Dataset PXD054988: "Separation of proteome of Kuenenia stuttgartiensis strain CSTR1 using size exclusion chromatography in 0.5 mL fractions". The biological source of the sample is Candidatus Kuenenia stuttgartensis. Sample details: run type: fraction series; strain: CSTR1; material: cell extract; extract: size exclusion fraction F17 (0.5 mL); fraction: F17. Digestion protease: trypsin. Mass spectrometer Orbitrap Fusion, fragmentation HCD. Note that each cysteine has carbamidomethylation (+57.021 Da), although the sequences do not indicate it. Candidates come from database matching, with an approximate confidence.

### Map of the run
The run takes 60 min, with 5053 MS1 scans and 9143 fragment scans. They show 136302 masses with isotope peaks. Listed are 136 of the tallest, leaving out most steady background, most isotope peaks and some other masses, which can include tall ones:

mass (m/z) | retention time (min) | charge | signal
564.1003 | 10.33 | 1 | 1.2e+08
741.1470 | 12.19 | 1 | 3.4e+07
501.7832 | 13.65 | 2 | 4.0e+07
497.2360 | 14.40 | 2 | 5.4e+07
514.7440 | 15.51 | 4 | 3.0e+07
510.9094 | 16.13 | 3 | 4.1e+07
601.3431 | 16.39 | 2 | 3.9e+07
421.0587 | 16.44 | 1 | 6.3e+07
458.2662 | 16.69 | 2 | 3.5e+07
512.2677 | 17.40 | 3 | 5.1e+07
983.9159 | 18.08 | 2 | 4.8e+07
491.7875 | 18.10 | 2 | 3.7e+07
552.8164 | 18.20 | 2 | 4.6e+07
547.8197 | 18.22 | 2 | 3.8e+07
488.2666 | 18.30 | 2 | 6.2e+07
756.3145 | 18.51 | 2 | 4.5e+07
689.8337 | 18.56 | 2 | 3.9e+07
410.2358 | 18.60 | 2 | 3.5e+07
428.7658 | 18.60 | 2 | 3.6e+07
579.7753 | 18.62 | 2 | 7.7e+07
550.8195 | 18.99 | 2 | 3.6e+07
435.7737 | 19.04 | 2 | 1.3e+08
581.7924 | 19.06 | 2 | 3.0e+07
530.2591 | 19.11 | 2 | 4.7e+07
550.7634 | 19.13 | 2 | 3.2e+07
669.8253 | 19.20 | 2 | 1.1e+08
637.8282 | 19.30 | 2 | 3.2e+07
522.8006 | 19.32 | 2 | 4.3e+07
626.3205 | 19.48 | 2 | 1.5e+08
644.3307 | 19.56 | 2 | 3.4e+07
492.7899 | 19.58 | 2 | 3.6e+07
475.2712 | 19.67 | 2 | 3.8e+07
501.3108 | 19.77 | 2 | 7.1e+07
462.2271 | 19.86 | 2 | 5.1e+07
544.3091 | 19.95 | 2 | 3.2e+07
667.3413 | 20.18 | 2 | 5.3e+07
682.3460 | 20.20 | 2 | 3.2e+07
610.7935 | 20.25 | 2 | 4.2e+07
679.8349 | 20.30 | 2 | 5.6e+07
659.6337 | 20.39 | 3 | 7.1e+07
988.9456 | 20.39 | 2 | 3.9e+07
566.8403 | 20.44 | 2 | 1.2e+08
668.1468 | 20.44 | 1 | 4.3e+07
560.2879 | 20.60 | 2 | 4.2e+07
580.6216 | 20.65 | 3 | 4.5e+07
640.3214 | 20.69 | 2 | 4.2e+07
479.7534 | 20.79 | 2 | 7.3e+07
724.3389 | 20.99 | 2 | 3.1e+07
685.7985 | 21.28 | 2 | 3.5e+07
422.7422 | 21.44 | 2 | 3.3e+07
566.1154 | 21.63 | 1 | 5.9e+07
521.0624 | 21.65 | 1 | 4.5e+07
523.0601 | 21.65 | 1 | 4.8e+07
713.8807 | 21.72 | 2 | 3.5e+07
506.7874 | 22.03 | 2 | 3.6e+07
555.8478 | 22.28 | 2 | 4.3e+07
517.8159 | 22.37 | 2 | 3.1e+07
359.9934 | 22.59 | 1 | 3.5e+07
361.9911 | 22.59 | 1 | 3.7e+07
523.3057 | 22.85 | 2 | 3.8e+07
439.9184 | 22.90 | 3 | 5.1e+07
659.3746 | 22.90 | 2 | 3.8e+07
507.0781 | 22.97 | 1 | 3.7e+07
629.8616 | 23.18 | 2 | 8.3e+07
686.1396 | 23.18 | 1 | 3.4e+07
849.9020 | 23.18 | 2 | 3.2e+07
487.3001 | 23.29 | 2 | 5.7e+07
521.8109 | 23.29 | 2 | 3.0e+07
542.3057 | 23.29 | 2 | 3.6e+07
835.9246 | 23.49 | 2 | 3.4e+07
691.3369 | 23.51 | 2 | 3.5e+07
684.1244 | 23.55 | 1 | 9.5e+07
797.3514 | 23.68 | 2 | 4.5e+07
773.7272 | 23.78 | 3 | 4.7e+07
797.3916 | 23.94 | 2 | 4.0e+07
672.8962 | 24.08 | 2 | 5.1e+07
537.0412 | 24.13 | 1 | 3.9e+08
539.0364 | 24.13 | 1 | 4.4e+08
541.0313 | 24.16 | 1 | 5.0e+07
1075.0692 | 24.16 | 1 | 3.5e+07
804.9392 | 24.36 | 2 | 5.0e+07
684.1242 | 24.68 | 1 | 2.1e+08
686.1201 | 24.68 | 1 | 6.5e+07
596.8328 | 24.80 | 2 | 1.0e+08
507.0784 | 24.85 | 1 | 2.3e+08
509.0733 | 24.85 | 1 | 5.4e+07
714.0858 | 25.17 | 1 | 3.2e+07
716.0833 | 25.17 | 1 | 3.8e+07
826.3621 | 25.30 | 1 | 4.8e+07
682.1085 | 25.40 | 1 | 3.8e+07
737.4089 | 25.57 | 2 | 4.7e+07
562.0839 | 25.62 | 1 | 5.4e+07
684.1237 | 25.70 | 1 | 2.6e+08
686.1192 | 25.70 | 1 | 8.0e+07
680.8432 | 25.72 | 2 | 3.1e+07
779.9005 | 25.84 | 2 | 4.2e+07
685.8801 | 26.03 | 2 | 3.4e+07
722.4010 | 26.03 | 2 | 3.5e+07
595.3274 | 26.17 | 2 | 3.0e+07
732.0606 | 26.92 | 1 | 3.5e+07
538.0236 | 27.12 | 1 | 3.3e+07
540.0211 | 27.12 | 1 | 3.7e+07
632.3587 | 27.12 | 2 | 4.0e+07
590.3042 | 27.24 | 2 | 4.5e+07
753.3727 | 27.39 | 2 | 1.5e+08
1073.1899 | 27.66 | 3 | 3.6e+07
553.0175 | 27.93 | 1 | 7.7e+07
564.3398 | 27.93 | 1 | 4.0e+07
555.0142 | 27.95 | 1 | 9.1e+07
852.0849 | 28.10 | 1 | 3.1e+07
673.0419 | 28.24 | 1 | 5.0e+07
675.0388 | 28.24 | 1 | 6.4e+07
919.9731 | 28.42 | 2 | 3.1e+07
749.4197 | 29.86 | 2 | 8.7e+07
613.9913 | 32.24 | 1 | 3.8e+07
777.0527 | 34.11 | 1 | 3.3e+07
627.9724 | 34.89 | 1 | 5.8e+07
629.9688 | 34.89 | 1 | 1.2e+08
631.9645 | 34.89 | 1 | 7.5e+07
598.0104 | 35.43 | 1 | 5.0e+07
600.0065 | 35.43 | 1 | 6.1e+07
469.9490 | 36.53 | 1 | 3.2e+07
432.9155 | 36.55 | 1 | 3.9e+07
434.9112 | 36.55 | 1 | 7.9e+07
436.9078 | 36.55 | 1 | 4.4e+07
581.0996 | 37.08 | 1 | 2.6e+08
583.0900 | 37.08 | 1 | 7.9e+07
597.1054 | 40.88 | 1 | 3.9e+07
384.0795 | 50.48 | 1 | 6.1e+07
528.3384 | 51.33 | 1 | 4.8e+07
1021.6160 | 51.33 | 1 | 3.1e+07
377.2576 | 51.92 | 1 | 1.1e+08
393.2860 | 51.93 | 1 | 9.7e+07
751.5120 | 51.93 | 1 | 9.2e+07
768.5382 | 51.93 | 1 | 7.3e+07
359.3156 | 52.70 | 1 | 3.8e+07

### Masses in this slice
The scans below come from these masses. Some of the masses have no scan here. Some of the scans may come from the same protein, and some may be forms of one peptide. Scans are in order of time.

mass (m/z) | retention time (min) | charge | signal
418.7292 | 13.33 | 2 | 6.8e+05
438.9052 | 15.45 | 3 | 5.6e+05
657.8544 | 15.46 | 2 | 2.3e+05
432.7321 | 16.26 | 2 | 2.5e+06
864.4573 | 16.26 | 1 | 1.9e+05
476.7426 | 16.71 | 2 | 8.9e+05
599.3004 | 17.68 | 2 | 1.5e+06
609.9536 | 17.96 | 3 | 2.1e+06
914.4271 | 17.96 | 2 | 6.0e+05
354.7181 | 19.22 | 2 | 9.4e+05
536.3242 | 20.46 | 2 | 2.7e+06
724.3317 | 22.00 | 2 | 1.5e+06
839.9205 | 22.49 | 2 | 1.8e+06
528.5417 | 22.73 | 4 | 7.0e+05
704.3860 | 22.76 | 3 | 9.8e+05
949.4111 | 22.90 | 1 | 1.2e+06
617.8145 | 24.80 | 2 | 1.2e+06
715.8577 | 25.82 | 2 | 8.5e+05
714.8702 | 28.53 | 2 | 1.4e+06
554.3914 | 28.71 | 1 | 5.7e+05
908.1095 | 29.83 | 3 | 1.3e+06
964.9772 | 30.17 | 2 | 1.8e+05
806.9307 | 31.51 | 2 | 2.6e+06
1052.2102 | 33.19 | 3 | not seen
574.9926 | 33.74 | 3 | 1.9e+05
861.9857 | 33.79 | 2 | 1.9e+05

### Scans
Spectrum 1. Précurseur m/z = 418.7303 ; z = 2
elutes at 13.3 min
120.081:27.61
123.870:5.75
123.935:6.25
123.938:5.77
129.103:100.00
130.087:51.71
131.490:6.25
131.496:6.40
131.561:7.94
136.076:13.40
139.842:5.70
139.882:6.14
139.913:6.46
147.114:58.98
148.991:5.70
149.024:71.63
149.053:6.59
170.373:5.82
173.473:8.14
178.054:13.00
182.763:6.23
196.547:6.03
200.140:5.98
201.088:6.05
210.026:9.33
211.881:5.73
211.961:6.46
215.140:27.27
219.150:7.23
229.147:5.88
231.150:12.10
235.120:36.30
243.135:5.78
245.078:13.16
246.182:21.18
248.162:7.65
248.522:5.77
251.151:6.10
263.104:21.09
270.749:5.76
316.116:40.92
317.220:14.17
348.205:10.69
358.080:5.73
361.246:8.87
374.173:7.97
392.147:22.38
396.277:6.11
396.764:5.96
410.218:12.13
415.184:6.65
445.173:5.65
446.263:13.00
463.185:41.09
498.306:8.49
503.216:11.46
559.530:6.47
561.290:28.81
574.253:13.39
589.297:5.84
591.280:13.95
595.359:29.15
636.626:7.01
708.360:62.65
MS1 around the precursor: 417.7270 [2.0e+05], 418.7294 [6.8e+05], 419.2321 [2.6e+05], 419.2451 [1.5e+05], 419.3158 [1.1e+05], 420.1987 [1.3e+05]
Ions assigned: 120.081 = imm. F | 129.103 = y1-H2O | 130.087 = y1-NH3 | 147.114 = y1 | 246.182 = y2 | 316.116 = DEA internal | 317.220 = y3 | 374.173 = b3-NH3 | 392.147 = FDE internal | 410.218 = parent-NH3 2+ | 415.184 = DEAV internal | 446.263 = y4 | 463.185 = FDEA internal | 503.216 = b4-NH3 | 561.290 = y5 | 574.253 = b5-NH3 | 591.280 = b5 | 708.360 = y6
Candidate sequences:
- KFDEAVK (99%)

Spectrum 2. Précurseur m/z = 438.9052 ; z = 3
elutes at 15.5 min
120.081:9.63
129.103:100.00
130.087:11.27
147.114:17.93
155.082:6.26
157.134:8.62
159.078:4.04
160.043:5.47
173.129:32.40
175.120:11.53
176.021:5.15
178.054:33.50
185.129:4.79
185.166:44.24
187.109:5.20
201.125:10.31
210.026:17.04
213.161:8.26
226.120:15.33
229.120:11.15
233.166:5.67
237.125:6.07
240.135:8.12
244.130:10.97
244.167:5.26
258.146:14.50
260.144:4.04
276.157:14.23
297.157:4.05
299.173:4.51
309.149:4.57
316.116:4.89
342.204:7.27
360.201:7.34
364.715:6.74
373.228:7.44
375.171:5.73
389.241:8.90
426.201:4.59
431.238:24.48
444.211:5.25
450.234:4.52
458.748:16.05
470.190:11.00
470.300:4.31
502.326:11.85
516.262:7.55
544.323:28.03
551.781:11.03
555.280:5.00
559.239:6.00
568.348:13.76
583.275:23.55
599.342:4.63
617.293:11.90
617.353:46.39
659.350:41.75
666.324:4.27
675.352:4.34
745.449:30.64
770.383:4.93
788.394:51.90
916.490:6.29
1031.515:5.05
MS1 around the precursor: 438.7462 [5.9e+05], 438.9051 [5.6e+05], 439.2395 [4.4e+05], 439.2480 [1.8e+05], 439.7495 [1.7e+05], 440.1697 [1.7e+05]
Ions assigned: 175.120 = y1 | 185.166 = a2 | 213.161 = b2 | 299.173 = IAN internal | 360.201 = y3 | 431.238 = y4 | 444.211 = ADKE internal | 450.234 = y8-NH3 2+ | 458.748 = y8 2+ | 516.262 = y9 2+ | 544.323 = y5 | 551.781 = y10 2+ | 659.350 = y6 | 770.383 = y7-H2O | 788.394 = y7 | 916.490 = y8 | 1031.515 = y9
Candidate sequences:
- VIADKEDIANAR (99%)

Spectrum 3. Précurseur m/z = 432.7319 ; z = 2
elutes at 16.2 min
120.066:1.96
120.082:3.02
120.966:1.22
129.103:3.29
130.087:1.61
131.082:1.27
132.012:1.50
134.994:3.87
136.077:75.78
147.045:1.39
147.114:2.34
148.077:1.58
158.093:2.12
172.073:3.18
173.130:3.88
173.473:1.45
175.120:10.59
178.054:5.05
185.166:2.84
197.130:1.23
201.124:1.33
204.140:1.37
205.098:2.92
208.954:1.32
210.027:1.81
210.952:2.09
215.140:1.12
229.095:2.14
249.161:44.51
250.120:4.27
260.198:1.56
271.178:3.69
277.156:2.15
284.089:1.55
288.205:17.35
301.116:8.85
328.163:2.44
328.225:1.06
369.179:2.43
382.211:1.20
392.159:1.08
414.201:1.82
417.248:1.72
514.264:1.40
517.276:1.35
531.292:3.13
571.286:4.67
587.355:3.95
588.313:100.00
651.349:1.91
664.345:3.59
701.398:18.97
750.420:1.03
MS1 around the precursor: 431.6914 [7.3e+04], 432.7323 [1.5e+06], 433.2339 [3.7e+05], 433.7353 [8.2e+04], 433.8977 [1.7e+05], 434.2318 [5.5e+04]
Ions assigned: 136.077 = imm. Y | 158.093 = y1-NH3 | 172.073 = GN internal | 175.120 = y1 | 249.161 = a2 | 271.178 = y2-NH3 | 277.156 = b2 | 288.205 = y2 | 301.116 = GNE internal | 414.201 = IGNE internal | 417.248 = y3 | 514.264 = y4-NH3 | 531.292 = y4 | 571.286 = y5-NH3 | 588.313 = y5 | 701.398 = y6
Candidate sequences:
- YIGNEIR (99%)

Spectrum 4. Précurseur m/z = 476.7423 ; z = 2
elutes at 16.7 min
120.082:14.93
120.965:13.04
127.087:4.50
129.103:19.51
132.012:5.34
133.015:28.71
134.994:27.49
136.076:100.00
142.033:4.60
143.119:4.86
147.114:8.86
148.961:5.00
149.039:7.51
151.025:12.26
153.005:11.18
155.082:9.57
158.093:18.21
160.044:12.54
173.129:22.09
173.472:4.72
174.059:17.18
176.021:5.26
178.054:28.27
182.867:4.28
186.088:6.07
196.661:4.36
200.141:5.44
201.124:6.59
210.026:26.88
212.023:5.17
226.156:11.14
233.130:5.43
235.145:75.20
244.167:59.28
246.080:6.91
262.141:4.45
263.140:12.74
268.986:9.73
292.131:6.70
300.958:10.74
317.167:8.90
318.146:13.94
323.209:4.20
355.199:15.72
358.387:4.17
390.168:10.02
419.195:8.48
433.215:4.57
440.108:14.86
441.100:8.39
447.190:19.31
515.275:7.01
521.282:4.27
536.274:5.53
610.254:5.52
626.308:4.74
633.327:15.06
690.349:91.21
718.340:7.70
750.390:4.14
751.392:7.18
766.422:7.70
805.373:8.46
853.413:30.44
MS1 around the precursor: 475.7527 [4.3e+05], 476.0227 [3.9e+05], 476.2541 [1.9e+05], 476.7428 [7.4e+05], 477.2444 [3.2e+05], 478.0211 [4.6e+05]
Ions assigned: 127.087 = GP-CO internal | 129.103 = y1-H2O | 136.076 = imm. Y | 147.114 = y1 | 155.082 = GP internal | 226.156 = y2-H2O | 235.145 = a2 | 244.167 = y2 | 263.140 = b2 | 317.167 = y5 2+ | 318.146 = YGP internal | 355.199 = y3-H2O | 390.168 = PYE internal | 447.190 = GPYE internal | 536.274 = y4 | 633.327 = y5 | 690.349 = y6 | 853.413 = y7
Candidate sequences:
- VYGPYEPK (99%)

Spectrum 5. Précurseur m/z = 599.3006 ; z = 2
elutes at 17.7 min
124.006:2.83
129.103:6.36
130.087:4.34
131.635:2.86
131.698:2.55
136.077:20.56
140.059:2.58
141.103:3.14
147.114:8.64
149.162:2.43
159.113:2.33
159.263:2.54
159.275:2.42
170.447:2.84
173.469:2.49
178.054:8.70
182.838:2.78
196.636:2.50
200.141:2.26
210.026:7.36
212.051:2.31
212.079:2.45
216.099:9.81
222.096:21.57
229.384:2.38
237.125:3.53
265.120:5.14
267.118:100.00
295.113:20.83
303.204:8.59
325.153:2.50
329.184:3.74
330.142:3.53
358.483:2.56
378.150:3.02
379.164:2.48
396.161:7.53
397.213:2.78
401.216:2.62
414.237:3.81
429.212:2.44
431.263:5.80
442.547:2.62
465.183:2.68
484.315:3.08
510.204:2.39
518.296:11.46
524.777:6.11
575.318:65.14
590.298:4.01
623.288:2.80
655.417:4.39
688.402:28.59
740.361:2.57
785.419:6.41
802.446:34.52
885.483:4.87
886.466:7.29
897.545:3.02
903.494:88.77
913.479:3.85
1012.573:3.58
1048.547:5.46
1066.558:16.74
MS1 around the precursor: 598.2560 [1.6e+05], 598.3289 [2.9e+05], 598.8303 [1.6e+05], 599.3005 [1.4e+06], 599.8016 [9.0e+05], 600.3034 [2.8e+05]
Ions assigned: 129.103 = y1-H2O | 130.087 = y1-NH3 | 136.077 = imm. Y | 147.114 = y1 | 216.099 = TN internal | 237.125 = YT-CO internal | 265.120 = YT internal | 267.118 = a2 | 295.113 = b2 | 303.204 = y3 | 329.184 = TNL internal | 330.142 = GSQG internal | 378.150 = b3-H2O | 379.164 = YTN internal | 396.161 = b3 | 414.237 = y4-NH3 | 431.263 = y4 | 510.204 = b4 | 518.296 = y5 | 524.777 = y10-H2O 2+ | 575.318 = y6 | 590.298 = parent-H2O 2+ | 623.288 = b5 | 688.402 = y7 | 785.419 = y8-NH3 | 802.446 = y8 | 885.483 = y9-H2O | 886.466 = y9-NH3 | 903.494 = y9 | 1048.547 = y10-H2O | 1066.558 = y10
Candidate sequences:
- MYTNLGSQGVK (99%)

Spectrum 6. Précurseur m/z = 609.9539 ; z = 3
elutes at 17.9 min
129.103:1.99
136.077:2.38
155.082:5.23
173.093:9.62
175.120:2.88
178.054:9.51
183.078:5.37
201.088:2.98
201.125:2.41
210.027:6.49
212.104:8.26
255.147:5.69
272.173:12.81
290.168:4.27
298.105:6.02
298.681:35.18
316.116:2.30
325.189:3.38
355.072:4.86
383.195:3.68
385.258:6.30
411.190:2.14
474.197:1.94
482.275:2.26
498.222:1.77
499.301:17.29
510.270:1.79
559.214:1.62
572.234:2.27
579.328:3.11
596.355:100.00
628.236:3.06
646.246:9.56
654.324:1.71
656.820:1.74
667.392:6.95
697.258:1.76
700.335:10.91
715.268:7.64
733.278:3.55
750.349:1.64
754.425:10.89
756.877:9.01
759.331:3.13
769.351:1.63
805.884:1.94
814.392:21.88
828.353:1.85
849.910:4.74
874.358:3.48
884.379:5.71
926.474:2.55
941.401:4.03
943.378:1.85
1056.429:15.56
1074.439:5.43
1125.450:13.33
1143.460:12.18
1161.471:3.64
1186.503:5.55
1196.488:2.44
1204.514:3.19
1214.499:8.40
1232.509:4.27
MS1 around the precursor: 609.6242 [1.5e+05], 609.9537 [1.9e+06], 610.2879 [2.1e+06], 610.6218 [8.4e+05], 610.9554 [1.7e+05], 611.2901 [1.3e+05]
Ions assigned: 173.093 = a2 | 175.120 = y1 | 183.078 = b2-H2O | 201.088 = b2 | 201.125 = LS internal | 212.104 = PN internal | 255.147 = y2-NH3 | 272.173 = y2 | 290.168 = y5-NH3 2+ | 298.105 = b3-H2O | 298.681 = y5 2+ | 316.116 = b3 | 325.189 = PNI internal | 385.258 = y3 | 411.190 = b4-H2O | 474.197 = SRDD internal | 482.275 = y4-NH3 | 498.222 = b5-H2O | 499.301 = y4 | 572.234 = b11-H2O 2+ | 579.328 = y5-NH3 | 596.355 = y5 | 654.324 = b6-H2O | 656.820 = y12 2+ | 667.392 = y6 | 700.335 = y13 2+ | 754.425 = y7 | 756.877 = y14 2+ | 769.351 = b7-H2O | 805.884 = y15-NH3 2+ | 814.392 = y15 2+ | 849.910 = y16 2+ | 884.379 = b8-H2O | 926.474 = y9 | 941.401 = b9-H2O | 1056.429 = b10-H2O | 1074.439 = b10 | 1143.460 = b11-H2O | 1161.471 = b11 | 1204.514 = a12 | 1214.499 = b12-H2O | 1232.509 = b12
Candidate sequences:
- EADLSRDDGDSAPNIPR (99%)

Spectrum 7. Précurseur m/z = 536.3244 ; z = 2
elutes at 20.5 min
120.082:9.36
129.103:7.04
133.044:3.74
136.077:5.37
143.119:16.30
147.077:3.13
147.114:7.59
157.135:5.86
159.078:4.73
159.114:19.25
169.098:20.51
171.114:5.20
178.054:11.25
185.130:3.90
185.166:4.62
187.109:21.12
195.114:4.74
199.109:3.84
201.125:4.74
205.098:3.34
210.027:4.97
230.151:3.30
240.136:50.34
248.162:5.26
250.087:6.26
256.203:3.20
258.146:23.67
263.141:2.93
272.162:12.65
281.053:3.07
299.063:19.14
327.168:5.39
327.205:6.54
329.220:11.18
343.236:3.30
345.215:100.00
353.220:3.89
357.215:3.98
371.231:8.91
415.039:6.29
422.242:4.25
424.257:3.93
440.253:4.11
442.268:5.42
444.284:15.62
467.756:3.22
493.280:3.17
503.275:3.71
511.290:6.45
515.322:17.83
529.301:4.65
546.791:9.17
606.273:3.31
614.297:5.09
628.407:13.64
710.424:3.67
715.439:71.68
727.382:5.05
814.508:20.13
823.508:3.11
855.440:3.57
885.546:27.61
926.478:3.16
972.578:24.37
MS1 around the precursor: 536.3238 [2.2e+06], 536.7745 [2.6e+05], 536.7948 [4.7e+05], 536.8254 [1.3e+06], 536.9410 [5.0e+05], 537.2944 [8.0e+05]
Ions assigned: 129.103 = y1-H2O | 143.119 = AV-CO internal | 147.114 = y1 | 157.135 = IA-CO internal | 159.078 = SA internal | 159.114 = a2 | 169.098 = b2-H2O | 171.114 = AV internal | 185.130 = IA internal | 187.109 = b2 | 199.109 = PT internal | 201.125 = SI internal | 230.151 = a3 | 240.136 = b3-H2O | 248.162 = y2 | 258.146 = b3 | 272.162 = SIA internal | 327.205 = y3-H2O | 329.220 = a4 | 345.215 = y3 | 357.215 = b4 | 371.231 = AVSI internal | 444.284 = y4 | 515.322 = y5 | 628.407 = y6 | 715.439 = y7 | 814.508 = y8 | 885.546 = y9 | 972.578 = y10
Candidate sequences:
- VSAVSIAVPTK (99%)

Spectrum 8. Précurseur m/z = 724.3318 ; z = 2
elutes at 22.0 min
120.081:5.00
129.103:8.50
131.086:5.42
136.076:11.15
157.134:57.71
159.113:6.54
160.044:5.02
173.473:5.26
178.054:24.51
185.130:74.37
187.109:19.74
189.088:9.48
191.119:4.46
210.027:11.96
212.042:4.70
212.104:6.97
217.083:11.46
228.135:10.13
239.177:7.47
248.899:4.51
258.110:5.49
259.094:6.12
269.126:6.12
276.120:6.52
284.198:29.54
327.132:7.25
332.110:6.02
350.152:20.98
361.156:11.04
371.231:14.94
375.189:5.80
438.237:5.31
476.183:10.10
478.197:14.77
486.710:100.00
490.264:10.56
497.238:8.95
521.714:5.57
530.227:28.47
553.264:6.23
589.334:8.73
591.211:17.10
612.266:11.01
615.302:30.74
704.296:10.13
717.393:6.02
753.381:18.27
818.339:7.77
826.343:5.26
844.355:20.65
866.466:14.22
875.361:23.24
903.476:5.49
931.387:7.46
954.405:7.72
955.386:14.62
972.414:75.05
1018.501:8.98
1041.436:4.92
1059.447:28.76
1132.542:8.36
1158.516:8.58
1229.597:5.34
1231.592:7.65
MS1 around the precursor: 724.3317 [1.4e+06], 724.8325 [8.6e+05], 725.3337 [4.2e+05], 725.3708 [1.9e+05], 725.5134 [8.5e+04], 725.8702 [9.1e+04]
Ions assigned: 129.103 = y1-H2O | 136.076 = imm. Y | 189.088 = a2 | 217.083 = b2 | 332.110 = b3 | 438.237 = y3 | 553.264 = y4 | 753.381 = y6 | 866.466 = y7 | 1231.592 = y10
Candidate sequences:
- SEDSYISIDYQK (85%)

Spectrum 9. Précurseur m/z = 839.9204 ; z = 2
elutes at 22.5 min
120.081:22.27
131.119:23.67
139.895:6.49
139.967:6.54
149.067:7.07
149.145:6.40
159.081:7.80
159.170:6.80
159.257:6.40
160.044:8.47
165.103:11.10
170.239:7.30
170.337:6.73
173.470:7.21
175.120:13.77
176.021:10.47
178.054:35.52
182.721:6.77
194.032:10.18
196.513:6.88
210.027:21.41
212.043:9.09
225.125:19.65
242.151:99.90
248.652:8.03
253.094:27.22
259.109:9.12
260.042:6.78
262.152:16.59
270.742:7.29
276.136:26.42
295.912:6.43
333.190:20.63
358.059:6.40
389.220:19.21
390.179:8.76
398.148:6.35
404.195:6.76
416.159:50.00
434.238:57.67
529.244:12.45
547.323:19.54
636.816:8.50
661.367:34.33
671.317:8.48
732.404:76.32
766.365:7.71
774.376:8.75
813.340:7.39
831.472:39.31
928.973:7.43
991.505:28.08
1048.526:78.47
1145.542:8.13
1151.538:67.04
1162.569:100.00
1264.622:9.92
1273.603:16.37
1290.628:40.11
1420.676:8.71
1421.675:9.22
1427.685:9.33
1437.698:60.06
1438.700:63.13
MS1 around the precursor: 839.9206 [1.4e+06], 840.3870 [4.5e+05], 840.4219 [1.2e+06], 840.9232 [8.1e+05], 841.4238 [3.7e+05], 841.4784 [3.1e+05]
Ions assigned: 120.081 = imm. F | 175.120 = y1 | 225.125 = b2-NH3 | 242.151 = b2 | 262.152 = y2 | 276.136 = QF internal | 333.190 = y3 | 389.220 = b3 | 390.179 = FQN internal | 404.195 = QFQ internal | 434.238 = y4 | 547.323 = y5 | 636.816 = y12-H2O 2+ | 661.367 = y6 | 671.317 = b6-NH3 | 732.404 = y7 | 774.376 = y14-H2O 2+ | 831.472 = y8 | 991.505 = y9 | 1048.526 = y10 | 1145.542 = y11-NH3 | 1162.569 = y11 | 1273.603 = y12-NH3 | 1290.628 = y12 | 1420.676 = y13-NH3 | 1421.675 = y13-NH3 isotope | 1437.698 = y13 | 1438.700 = y13 isotope
Candidate sequences:
- IQFQNGCVANITASR (99%)

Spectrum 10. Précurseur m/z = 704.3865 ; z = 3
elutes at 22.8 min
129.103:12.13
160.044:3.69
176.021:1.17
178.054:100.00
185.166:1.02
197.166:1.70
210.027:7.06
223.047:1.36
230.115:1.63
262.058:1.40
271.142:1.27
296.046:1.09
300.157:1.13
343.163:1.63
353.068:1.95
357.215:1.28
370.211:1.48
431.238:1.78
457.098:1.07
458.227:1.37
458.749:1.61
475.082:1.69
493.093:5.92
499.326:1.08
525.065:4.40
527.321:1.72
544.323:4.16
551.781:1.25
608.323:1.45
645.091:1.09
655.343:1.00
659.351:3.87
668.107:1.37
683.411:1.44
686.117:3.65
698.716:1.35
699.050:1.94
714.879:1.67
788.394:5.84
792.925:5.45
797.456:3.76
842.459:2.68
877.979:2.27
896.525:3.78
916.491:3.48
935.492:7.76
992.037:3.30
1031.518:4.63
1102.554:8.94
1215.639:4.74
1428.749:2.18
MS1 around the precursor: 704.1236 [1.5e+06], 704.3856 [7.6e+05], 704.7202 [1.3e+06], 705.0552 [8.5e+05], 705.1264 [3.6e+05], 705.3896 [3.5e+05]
Against scan 2, the neutral mass is about 796.44 Da heavier. Shared peaks include that scan's y4, y5, y6, y7, y8, y8 2+, y9 and y10 2+.
Ions assigned: 271.142 = GVN internal | 300.157 = IDA internal | 343.163 = DAVG internal | 357.215 = b3 | 370.211 = VGVN internal | 431.238 = y4 | 458.749 = y8 2+ | 499.326 = a5 | 527.321 = b5 | 544.323 = y5 | 551.781 = y10 2+ | 608.323 = y11 2+ | 659.351 = y6 | 683.411 = b7 | 698.716 = parent-NH3 3+ | 699.050 = parent-NH3 3+ isotope | 714.879 = y13 2+ | 788.394 = y7 | 792.925 = y15 2+ | 797.456 = b8 | 842.459 = y16 2+ | 877.979 = y17 2+ | 896.525 = b9 | 916.491 = y8 | 935.492 = y18 2+ | 992.037 = y19 2+ | 1031.518 = y9 | 1102.554 = y10 | 1215.639 = y11 | 1428.749 = y13
Candidate sequences:
- KIDAVGVNVIADKEDIANAR (99%)

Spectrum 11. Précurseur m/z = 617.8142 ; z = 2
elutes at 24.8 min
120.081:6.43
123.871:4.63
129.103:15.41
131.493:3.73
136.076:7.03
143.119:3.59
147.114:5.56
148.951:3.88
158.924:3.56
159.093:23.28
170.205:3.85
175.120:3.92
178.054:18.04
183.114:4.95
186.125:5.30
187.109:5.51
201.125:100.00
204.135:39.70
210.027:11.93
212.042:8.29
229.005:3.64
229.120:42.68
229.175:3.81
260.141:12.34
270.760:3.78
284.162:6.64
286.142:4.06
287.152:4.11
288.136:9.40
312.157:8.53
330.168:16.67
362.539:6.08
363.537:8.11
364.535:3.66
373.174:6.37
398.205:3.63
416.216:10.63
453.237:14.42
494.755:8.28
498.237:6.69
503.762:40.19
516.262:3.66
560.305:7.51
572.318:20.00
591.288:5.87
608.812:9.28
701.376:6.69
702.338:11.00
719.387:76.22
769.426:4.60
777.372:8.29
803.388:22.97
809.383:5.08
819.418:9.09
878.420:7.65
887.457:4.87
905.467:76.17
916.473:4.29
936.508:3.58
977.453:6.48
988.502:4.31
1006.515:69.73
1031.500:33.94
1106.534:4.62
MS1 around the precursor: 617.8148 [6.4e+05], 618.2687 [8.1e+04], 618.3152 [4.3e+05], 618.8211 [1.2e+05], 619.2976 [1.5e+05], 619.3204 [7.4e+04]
Ions assigned: 120.081 = imm. F | 129.103 = y1-H2O | 147.114 = y1 | 159.093 = imm. W | 186.125 = y2-H2O | 187.109 = y2-NH3 | 201.125 = a2 | 204.135 = y2 | 229.120 = b2 | 260.141 = TW-CO internal | 288.136 = TW internal | 312.157 = b3-H2O | 330.168 = b3 | 398.205 = y4-H2O | 416.216 = y4 | 453.237 = y7 2+ | 494.755 = y8-H2O 2+ | 498.237 = b4-H2O | 503.762 = y8 2+ | 516.262 = FRPD internal | 560.305 = y9 2+ | 572.318 = y5 | 608.812 = parent-H2O 2+ | 701.376 = y6-H2O | 719.387 = y6 | 819.418 = b6 | 887.457 = y7-H2O | 905.467 = y7 | 916.473 = b7 | 988.502 = y8-H2O | 1006.515 = y8 | 1031.500 = b8
Candidate sequences:
- DLTWFRPDGK (99%)

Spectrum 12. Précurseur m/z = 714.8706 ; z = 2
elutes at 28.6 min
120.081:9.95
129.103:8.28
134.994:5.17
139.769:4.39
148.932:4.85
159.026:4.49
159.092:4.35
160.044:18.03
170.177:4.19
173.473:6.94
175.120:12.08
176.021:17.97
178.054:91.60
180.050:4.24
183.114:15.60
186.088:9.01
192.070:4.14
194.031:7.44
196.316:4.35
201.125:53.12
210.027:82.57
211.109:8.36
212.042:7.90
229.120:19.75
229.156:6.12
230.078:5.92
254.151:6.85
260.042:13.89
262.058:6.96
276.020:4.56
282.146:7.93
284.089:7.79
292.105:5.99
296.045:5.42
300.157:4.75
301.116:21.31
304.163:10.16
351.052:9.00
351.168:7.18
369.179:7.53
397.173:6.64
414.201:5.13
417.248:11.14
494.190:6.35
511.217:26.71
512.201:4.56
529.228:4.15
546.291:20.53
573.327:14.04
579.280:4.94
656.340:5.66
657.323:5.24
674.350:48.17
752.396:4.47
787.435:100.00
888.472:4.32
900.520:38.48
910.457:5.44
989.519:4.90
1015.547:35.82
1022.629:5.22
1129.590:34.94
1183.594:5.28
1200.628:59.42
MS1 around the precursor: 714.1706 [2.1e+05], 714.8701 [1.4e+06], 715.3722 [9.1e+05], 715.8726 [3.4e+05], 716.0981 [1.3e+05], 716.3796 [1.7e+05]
Ions assigned: 175.120 = y1 | 186.088 = AN internal | 201.125 = a2 | 211.109 = b2-H2O | 229.120 = b2 | 230.078 = ND internal | 282.146 = b3-H2O | 300.157 = b3 | 301.116 = AND internal | 304.163 = y2 | 397.173 = b4-NH3 | 414.201 = b4 | 417.248 = y3 | 511.217 = b5-H2O | 512.201 = b5-NH3 | 529.228 = b5 | 546.291 = y4 | 656.340 = y5-H2O | 657.323 = y5-NH3 | 674.350 = y5 | 787.435 = y6 | 900.520 = y7 | 1015.547 = y8 | 1129.590 = y9 | 1183.594 = y10-NH3 | 1200.628 = y10
Candidate sequences:
- EVANDILQEIER (99%)

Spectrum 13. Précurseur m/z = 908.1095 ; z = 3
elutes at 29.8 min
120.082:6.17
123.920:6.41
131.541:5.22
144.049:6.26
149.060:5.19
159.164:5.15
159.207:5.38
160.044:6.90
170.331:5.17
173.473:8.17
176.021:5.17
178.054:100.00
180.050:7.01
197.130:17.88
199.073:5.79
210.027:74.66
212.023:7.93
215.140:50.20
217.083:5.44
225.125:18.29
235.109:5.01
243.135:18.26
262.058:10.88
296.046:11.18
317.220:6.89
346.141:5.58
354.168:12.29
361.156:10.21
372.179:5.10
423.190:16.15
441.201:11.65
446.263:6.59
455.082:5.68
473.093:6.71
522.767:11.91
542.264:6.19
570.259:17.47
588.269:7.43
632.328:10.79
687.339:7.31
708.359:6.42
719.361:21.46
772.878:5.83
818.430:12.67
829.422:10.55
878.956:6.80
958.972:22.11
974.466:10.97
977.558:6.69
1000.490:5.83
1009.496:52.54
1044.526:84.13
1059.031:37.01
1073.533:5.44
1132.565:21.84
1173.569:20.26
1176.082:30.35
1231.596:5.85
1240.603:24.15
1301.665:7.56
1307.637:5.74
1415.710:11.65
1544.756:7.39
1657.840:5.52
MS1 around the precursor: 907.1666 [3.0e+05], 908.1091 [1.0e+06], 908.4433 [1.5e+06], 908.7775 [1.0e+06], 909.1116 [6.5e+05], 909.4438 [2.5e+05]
Ions assigned: 120.082 = imm. F | 199.073 = ES-H2O internal | 215.140 = a2 | 217.083 = ES internal | 225.125 = b2-H2O | 235.109 = SF internal | 243.135 = b2 | 317.220 = y3 | 354.168 = b3-H2O | 361.156 = VTC internal | 372.179 = b3 | 441.201 = b4-H2O | 446.263 = y4 | 522.767 = y10 2+ | 588.269 = b5-H2O | 632.328 = y6 | 687.339 = b6-H2O | 708.359 = y13 2+ | 719.361 = y7 | 772.878 = y14 2+ | 818.430 = y8 | 829.422 = y15 2+ | 878.956 = y16 2+ | 958.972 = y17 2+ | 1000.490 = y18-H2O 2+ | 1009.496 = y18 2+ | 1044.526 = y10 | 1059.031 = y19 2+ | 1132.565 = y20 2+ | 1173.569 = y11 | 1176.082 = y21 2+ | 1231.596 = y22-H2O 2+ | 1240.603 = y22 2+ | 1301.665 = y12 | 1307.637 = b11 | 1415.710 = y13 | 1544.756 = y14 | 1657.840 = y15
Candidate sequences:
- ELESFVTCVLENKEPEVSGEEGLK (99%)

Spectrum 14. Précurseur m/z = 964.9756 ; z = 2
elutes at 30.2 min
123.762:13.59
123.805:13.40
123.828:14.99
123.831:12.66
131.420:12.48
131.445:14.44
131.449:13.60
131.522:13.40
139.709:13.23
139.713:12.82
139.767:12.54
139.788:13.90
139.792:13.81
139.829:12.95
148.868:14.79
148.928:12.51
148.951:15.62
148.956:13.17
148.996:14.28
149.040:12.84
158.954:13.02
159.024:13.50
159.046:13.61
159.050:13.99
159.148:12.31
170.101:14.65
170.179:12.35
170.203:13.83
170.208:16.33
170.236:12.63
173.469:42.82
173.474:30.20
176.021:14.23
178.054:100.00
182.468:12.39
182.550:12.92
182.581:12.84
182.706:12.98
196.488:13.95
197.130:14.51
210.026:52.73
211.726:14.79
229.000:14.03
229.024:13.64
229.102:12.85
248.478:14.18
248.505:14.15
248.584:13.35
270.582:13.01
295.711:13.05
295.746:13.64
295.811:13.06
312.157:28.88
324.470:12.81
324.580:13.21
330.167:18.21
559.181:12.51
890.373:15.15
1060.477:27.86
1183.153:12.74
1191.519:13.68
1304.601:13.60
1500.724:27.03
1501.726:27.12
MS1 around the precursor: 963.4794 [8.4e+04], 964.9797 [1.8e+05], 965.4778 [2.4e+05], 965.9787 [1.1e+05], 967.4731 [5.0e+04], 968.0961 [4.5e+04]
Ions assigned: 312.157 = b3-H2O | 330.167 = b3 | 890.373 = y8 | 1060.477 = y10 | 1191.519 = y11 | 1304.601 = y12 | 1500.724 = y14 | 1501.726 = y14 isotope
Candidate sequences:
- LDTVPVLMGIADCNPDAK (90%)

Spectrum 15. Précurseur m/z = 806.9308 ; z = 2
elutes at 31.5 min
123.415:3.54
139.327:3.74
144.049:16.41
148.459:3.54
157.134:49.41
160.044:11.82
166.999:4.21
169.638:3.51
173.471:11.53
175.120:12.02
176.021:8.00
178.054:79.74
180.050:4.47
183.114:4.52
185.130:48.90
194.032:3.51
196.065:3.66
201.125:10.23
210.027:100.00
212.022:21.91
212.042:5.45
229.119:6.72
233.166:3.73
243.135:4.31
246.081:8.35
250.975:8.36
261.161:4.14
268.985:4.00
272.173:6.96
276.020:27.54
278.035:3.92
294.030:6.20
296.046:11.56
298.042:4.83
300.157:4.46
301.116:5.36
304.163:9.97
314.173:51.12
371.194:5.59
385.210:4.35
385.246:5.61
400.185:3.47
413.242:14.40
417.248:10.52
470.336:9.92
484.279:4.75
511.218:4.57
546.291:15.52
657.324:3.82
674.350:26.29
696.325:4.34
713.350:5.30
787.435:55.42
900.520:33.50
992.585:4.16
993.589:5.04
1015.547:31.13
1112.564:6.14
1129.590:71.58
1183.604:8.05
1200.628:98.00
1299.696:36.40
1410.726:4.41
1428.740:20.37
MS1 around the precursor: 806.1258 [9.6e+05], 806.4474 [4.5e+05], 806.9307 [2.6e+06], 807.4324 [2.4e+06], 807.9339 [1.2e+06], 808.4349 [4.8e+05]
Against scan 12, the neutral mass is about 184.12 Da heavier. Shared peaks include scan 12's y3, y4, y5, y6, y7, y8, y9 and y10. Shifted by that mass: scan 12's b2 to 413.242 (b4 here), b3 to 484.279 (b5 here), b5 to 713.350 (b7 here).
Ions assigned: 157.134 = a2 | 175.120 = y1 | 185.130 = b2 | 201.125 = EV-CO internal | 229.119 = EV internal | 243.135 = IE internal | 300.157 = EVA internal | 301.116 = AND internal | 304.163 = y2 | 314.173 = b3 | 371.194 = LQE internal | 385.246 = a4 | 400.185 = VAND internal | 413.242 = b4 | 417.248 = y3 | 484.279 = b5 | 546.291 = y4 | 657.324 = y5-NH3 | 674.350 = y5 | 696.325 = b7-NH3 | 713.350 = b7 | 787.435 = y6 | 900.520 = y7 | 1015.547 = y8 | 1112.564 = y9-NH3 | 1129.590 = y9 | 1183.604 = y10-NH3 | 1200.628 = y10 | 1299.696 = y11 | 1410.726 = y12-H2O | 1428.740 = y12
Candidate sequences:
- AIEVANDILQEIER (99%)

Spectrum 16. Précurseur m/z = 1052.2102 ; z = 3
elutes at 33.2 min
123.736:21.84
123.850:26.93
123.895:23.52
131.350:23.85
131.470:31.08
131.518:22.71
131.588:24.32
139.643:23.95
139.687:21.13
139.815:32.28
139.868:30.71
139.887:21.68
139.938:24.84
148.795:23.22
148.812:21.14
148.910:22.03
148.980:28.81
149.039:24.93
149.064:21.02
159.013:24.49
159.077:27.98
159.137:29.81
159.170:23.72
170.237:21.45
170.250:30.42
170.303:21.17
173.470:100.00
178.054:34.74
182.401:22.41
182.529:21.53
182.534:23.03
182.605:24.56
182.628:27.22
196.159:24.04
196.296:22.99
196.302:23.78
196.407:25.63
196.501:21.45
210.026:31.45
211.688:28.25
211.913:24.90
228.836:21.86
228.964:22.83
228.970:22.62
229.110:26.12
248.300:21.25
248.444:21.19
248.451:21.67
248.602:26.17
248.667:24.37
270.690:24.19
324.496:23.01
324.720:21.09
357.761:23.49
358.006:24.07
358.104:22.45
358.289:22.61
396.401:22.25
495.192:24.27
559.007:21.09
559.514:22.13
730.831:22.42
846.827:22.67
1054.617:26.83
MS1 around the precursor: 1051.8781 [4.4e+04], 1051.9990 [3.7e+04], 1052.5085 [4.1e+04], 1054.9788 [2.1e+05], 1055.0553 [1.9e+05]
Ions assigned: no ion series assigned
Candidate sequences: not identified

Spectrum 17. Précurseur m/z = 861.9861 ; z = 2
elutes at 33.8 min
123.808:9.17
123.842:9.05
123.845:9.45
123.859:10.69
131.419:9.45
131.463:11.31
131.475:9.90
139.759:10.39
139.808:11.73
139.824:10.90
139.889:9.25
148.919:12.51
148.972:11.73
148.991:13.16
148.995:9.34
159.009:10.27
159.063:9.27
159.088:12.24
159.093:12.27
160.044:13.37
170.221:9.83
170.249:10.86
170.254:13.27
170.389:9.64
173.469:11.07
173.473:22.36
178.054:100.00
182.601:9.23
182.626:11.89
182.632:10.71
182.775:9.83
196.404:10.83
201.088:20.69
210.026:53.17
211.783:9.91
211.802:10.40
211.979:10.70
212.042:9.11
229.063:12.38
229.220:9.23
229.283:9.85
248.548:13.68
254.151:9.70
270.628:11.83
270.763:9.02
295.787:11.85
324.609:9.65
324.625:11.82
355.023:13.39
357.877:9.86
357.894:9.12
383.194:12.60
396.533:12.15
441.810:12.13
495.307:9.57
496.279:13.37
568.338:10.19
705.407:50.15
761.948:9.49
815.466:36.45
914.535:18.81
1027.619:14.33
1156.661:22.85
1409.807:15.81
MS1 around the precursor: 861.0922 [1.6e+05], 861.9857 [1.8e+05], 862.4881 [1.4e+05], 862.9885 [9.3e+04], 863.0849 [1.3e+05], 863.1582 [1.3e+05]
Ions assigned: 201.088 = b2 | 254.151 = PGV internal | 383.194 = PGVE internal | 496.279 = PGVEL internal | 705.407 = y14 2+ | 761.948 = y15 2+ | 815.466 = y8 | 914.535 = y9 | 1027.619 = y10 | 1156.661 = y11 | 1409.807 = y14
Candidate sequences:
- AELPGVELVGVVDALNK (90%)

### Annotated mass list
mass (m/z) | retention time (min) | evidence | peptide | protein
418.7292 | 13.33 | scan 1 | KFDEAVK | Conserved hypothetical thioredoxin protein (Q1PXU8)
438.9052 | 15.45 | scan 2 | VIADKEDIANAR | CbaC
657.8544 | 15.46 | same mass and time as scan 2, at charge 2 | VIADKEDIANAR | CbaC
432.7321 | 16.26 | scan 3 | YIGNEIR | Conserved hypothetical thioredoxin protein (Q1PXU8)
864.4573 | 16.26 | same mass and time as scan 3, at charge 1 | YIGNEIR | Conserved hypothetical thioredoxin protein (Q1PXU8)
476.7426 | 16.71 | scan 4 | VYGPYEPK | glgX
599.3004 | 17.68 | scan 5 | MYTNLGSQGVK | Conserved hypothetical thioredoxin protein (Q1PXU8)
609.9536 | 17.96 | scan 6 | EADLSRDDGDSAPNIPR | glgX
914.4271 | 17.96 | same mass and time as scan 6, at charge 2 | EADLSRDDGDSAPNIPR | glgX
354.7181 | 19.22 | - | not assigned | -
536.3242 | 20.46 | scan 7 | VSAVSIAVPTK | CbaC
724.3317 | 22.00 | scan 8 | SEDSYISIDYQK | CbaC
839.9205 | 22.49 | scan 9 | IQFQNGCVANITASR | CbaC
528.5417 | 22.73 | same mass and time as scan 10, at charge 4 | KIDAVGVNVIADKEDIANAR | CbaC
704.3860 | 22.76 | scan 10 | KIDAVGVNVIADKEDIANAR | CbaC
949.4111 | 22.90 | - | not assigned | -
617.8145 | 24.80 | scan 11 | DLTWFRPDGK | glgX
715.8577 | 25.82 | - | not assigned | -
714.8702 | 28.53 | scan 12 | EVANDILQEIER | CbaC
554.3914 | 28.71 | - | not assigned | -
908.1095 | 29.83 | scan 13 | ELESFVTCVLENKEPEVSGEEGLK | CbaC
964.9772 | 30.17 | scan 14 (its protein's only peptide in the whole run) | LDTVPVLMGIADCNPDAK | hom (rests on one peptide)
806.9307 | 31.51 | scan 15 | AIEVANDILQEIER | CbaC
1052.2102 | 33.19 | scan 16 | not assigned | -
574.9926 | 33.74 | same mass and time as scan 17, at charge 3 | AELPGVELVGVVDALNK | CbaC
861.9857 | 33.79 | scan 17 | AELPGVELVGVVDALNK | CbaC

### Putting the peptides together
- Scans 1, 3 and 5: 3 peptides of Conserved hypothetical thioredoxin protein (KsCSTR_03830, Q1PXU8, Kuenenia stuttgartiensis). These scans cover residues 97-103, 216-226 and 286-292 of its 314 residues.
- Scans 2, 7, 8, 9, 10, 12, 13, 15 and 17: 9 peptides of Putative 1-carboxy-3-chloro-3,4-dihydroxycyclohexa-1, 5-diene dehydrogenase (CbaC, Q1Q7H7, Kuenenia stuttgartiensis). These scans cover residues 23-39, 63-73, 180-214, 227-238 and 293-330 of its 342 residues.
- Scans 4, 6 and 11: 3 peptides of Glycogen operon protein GlgX-like protein (glgX, A0A6G7GTM3, Kuenenia stuttgartiensis). These scans cover residues 82-89, 127-143 and 604-613 of its 722 residues.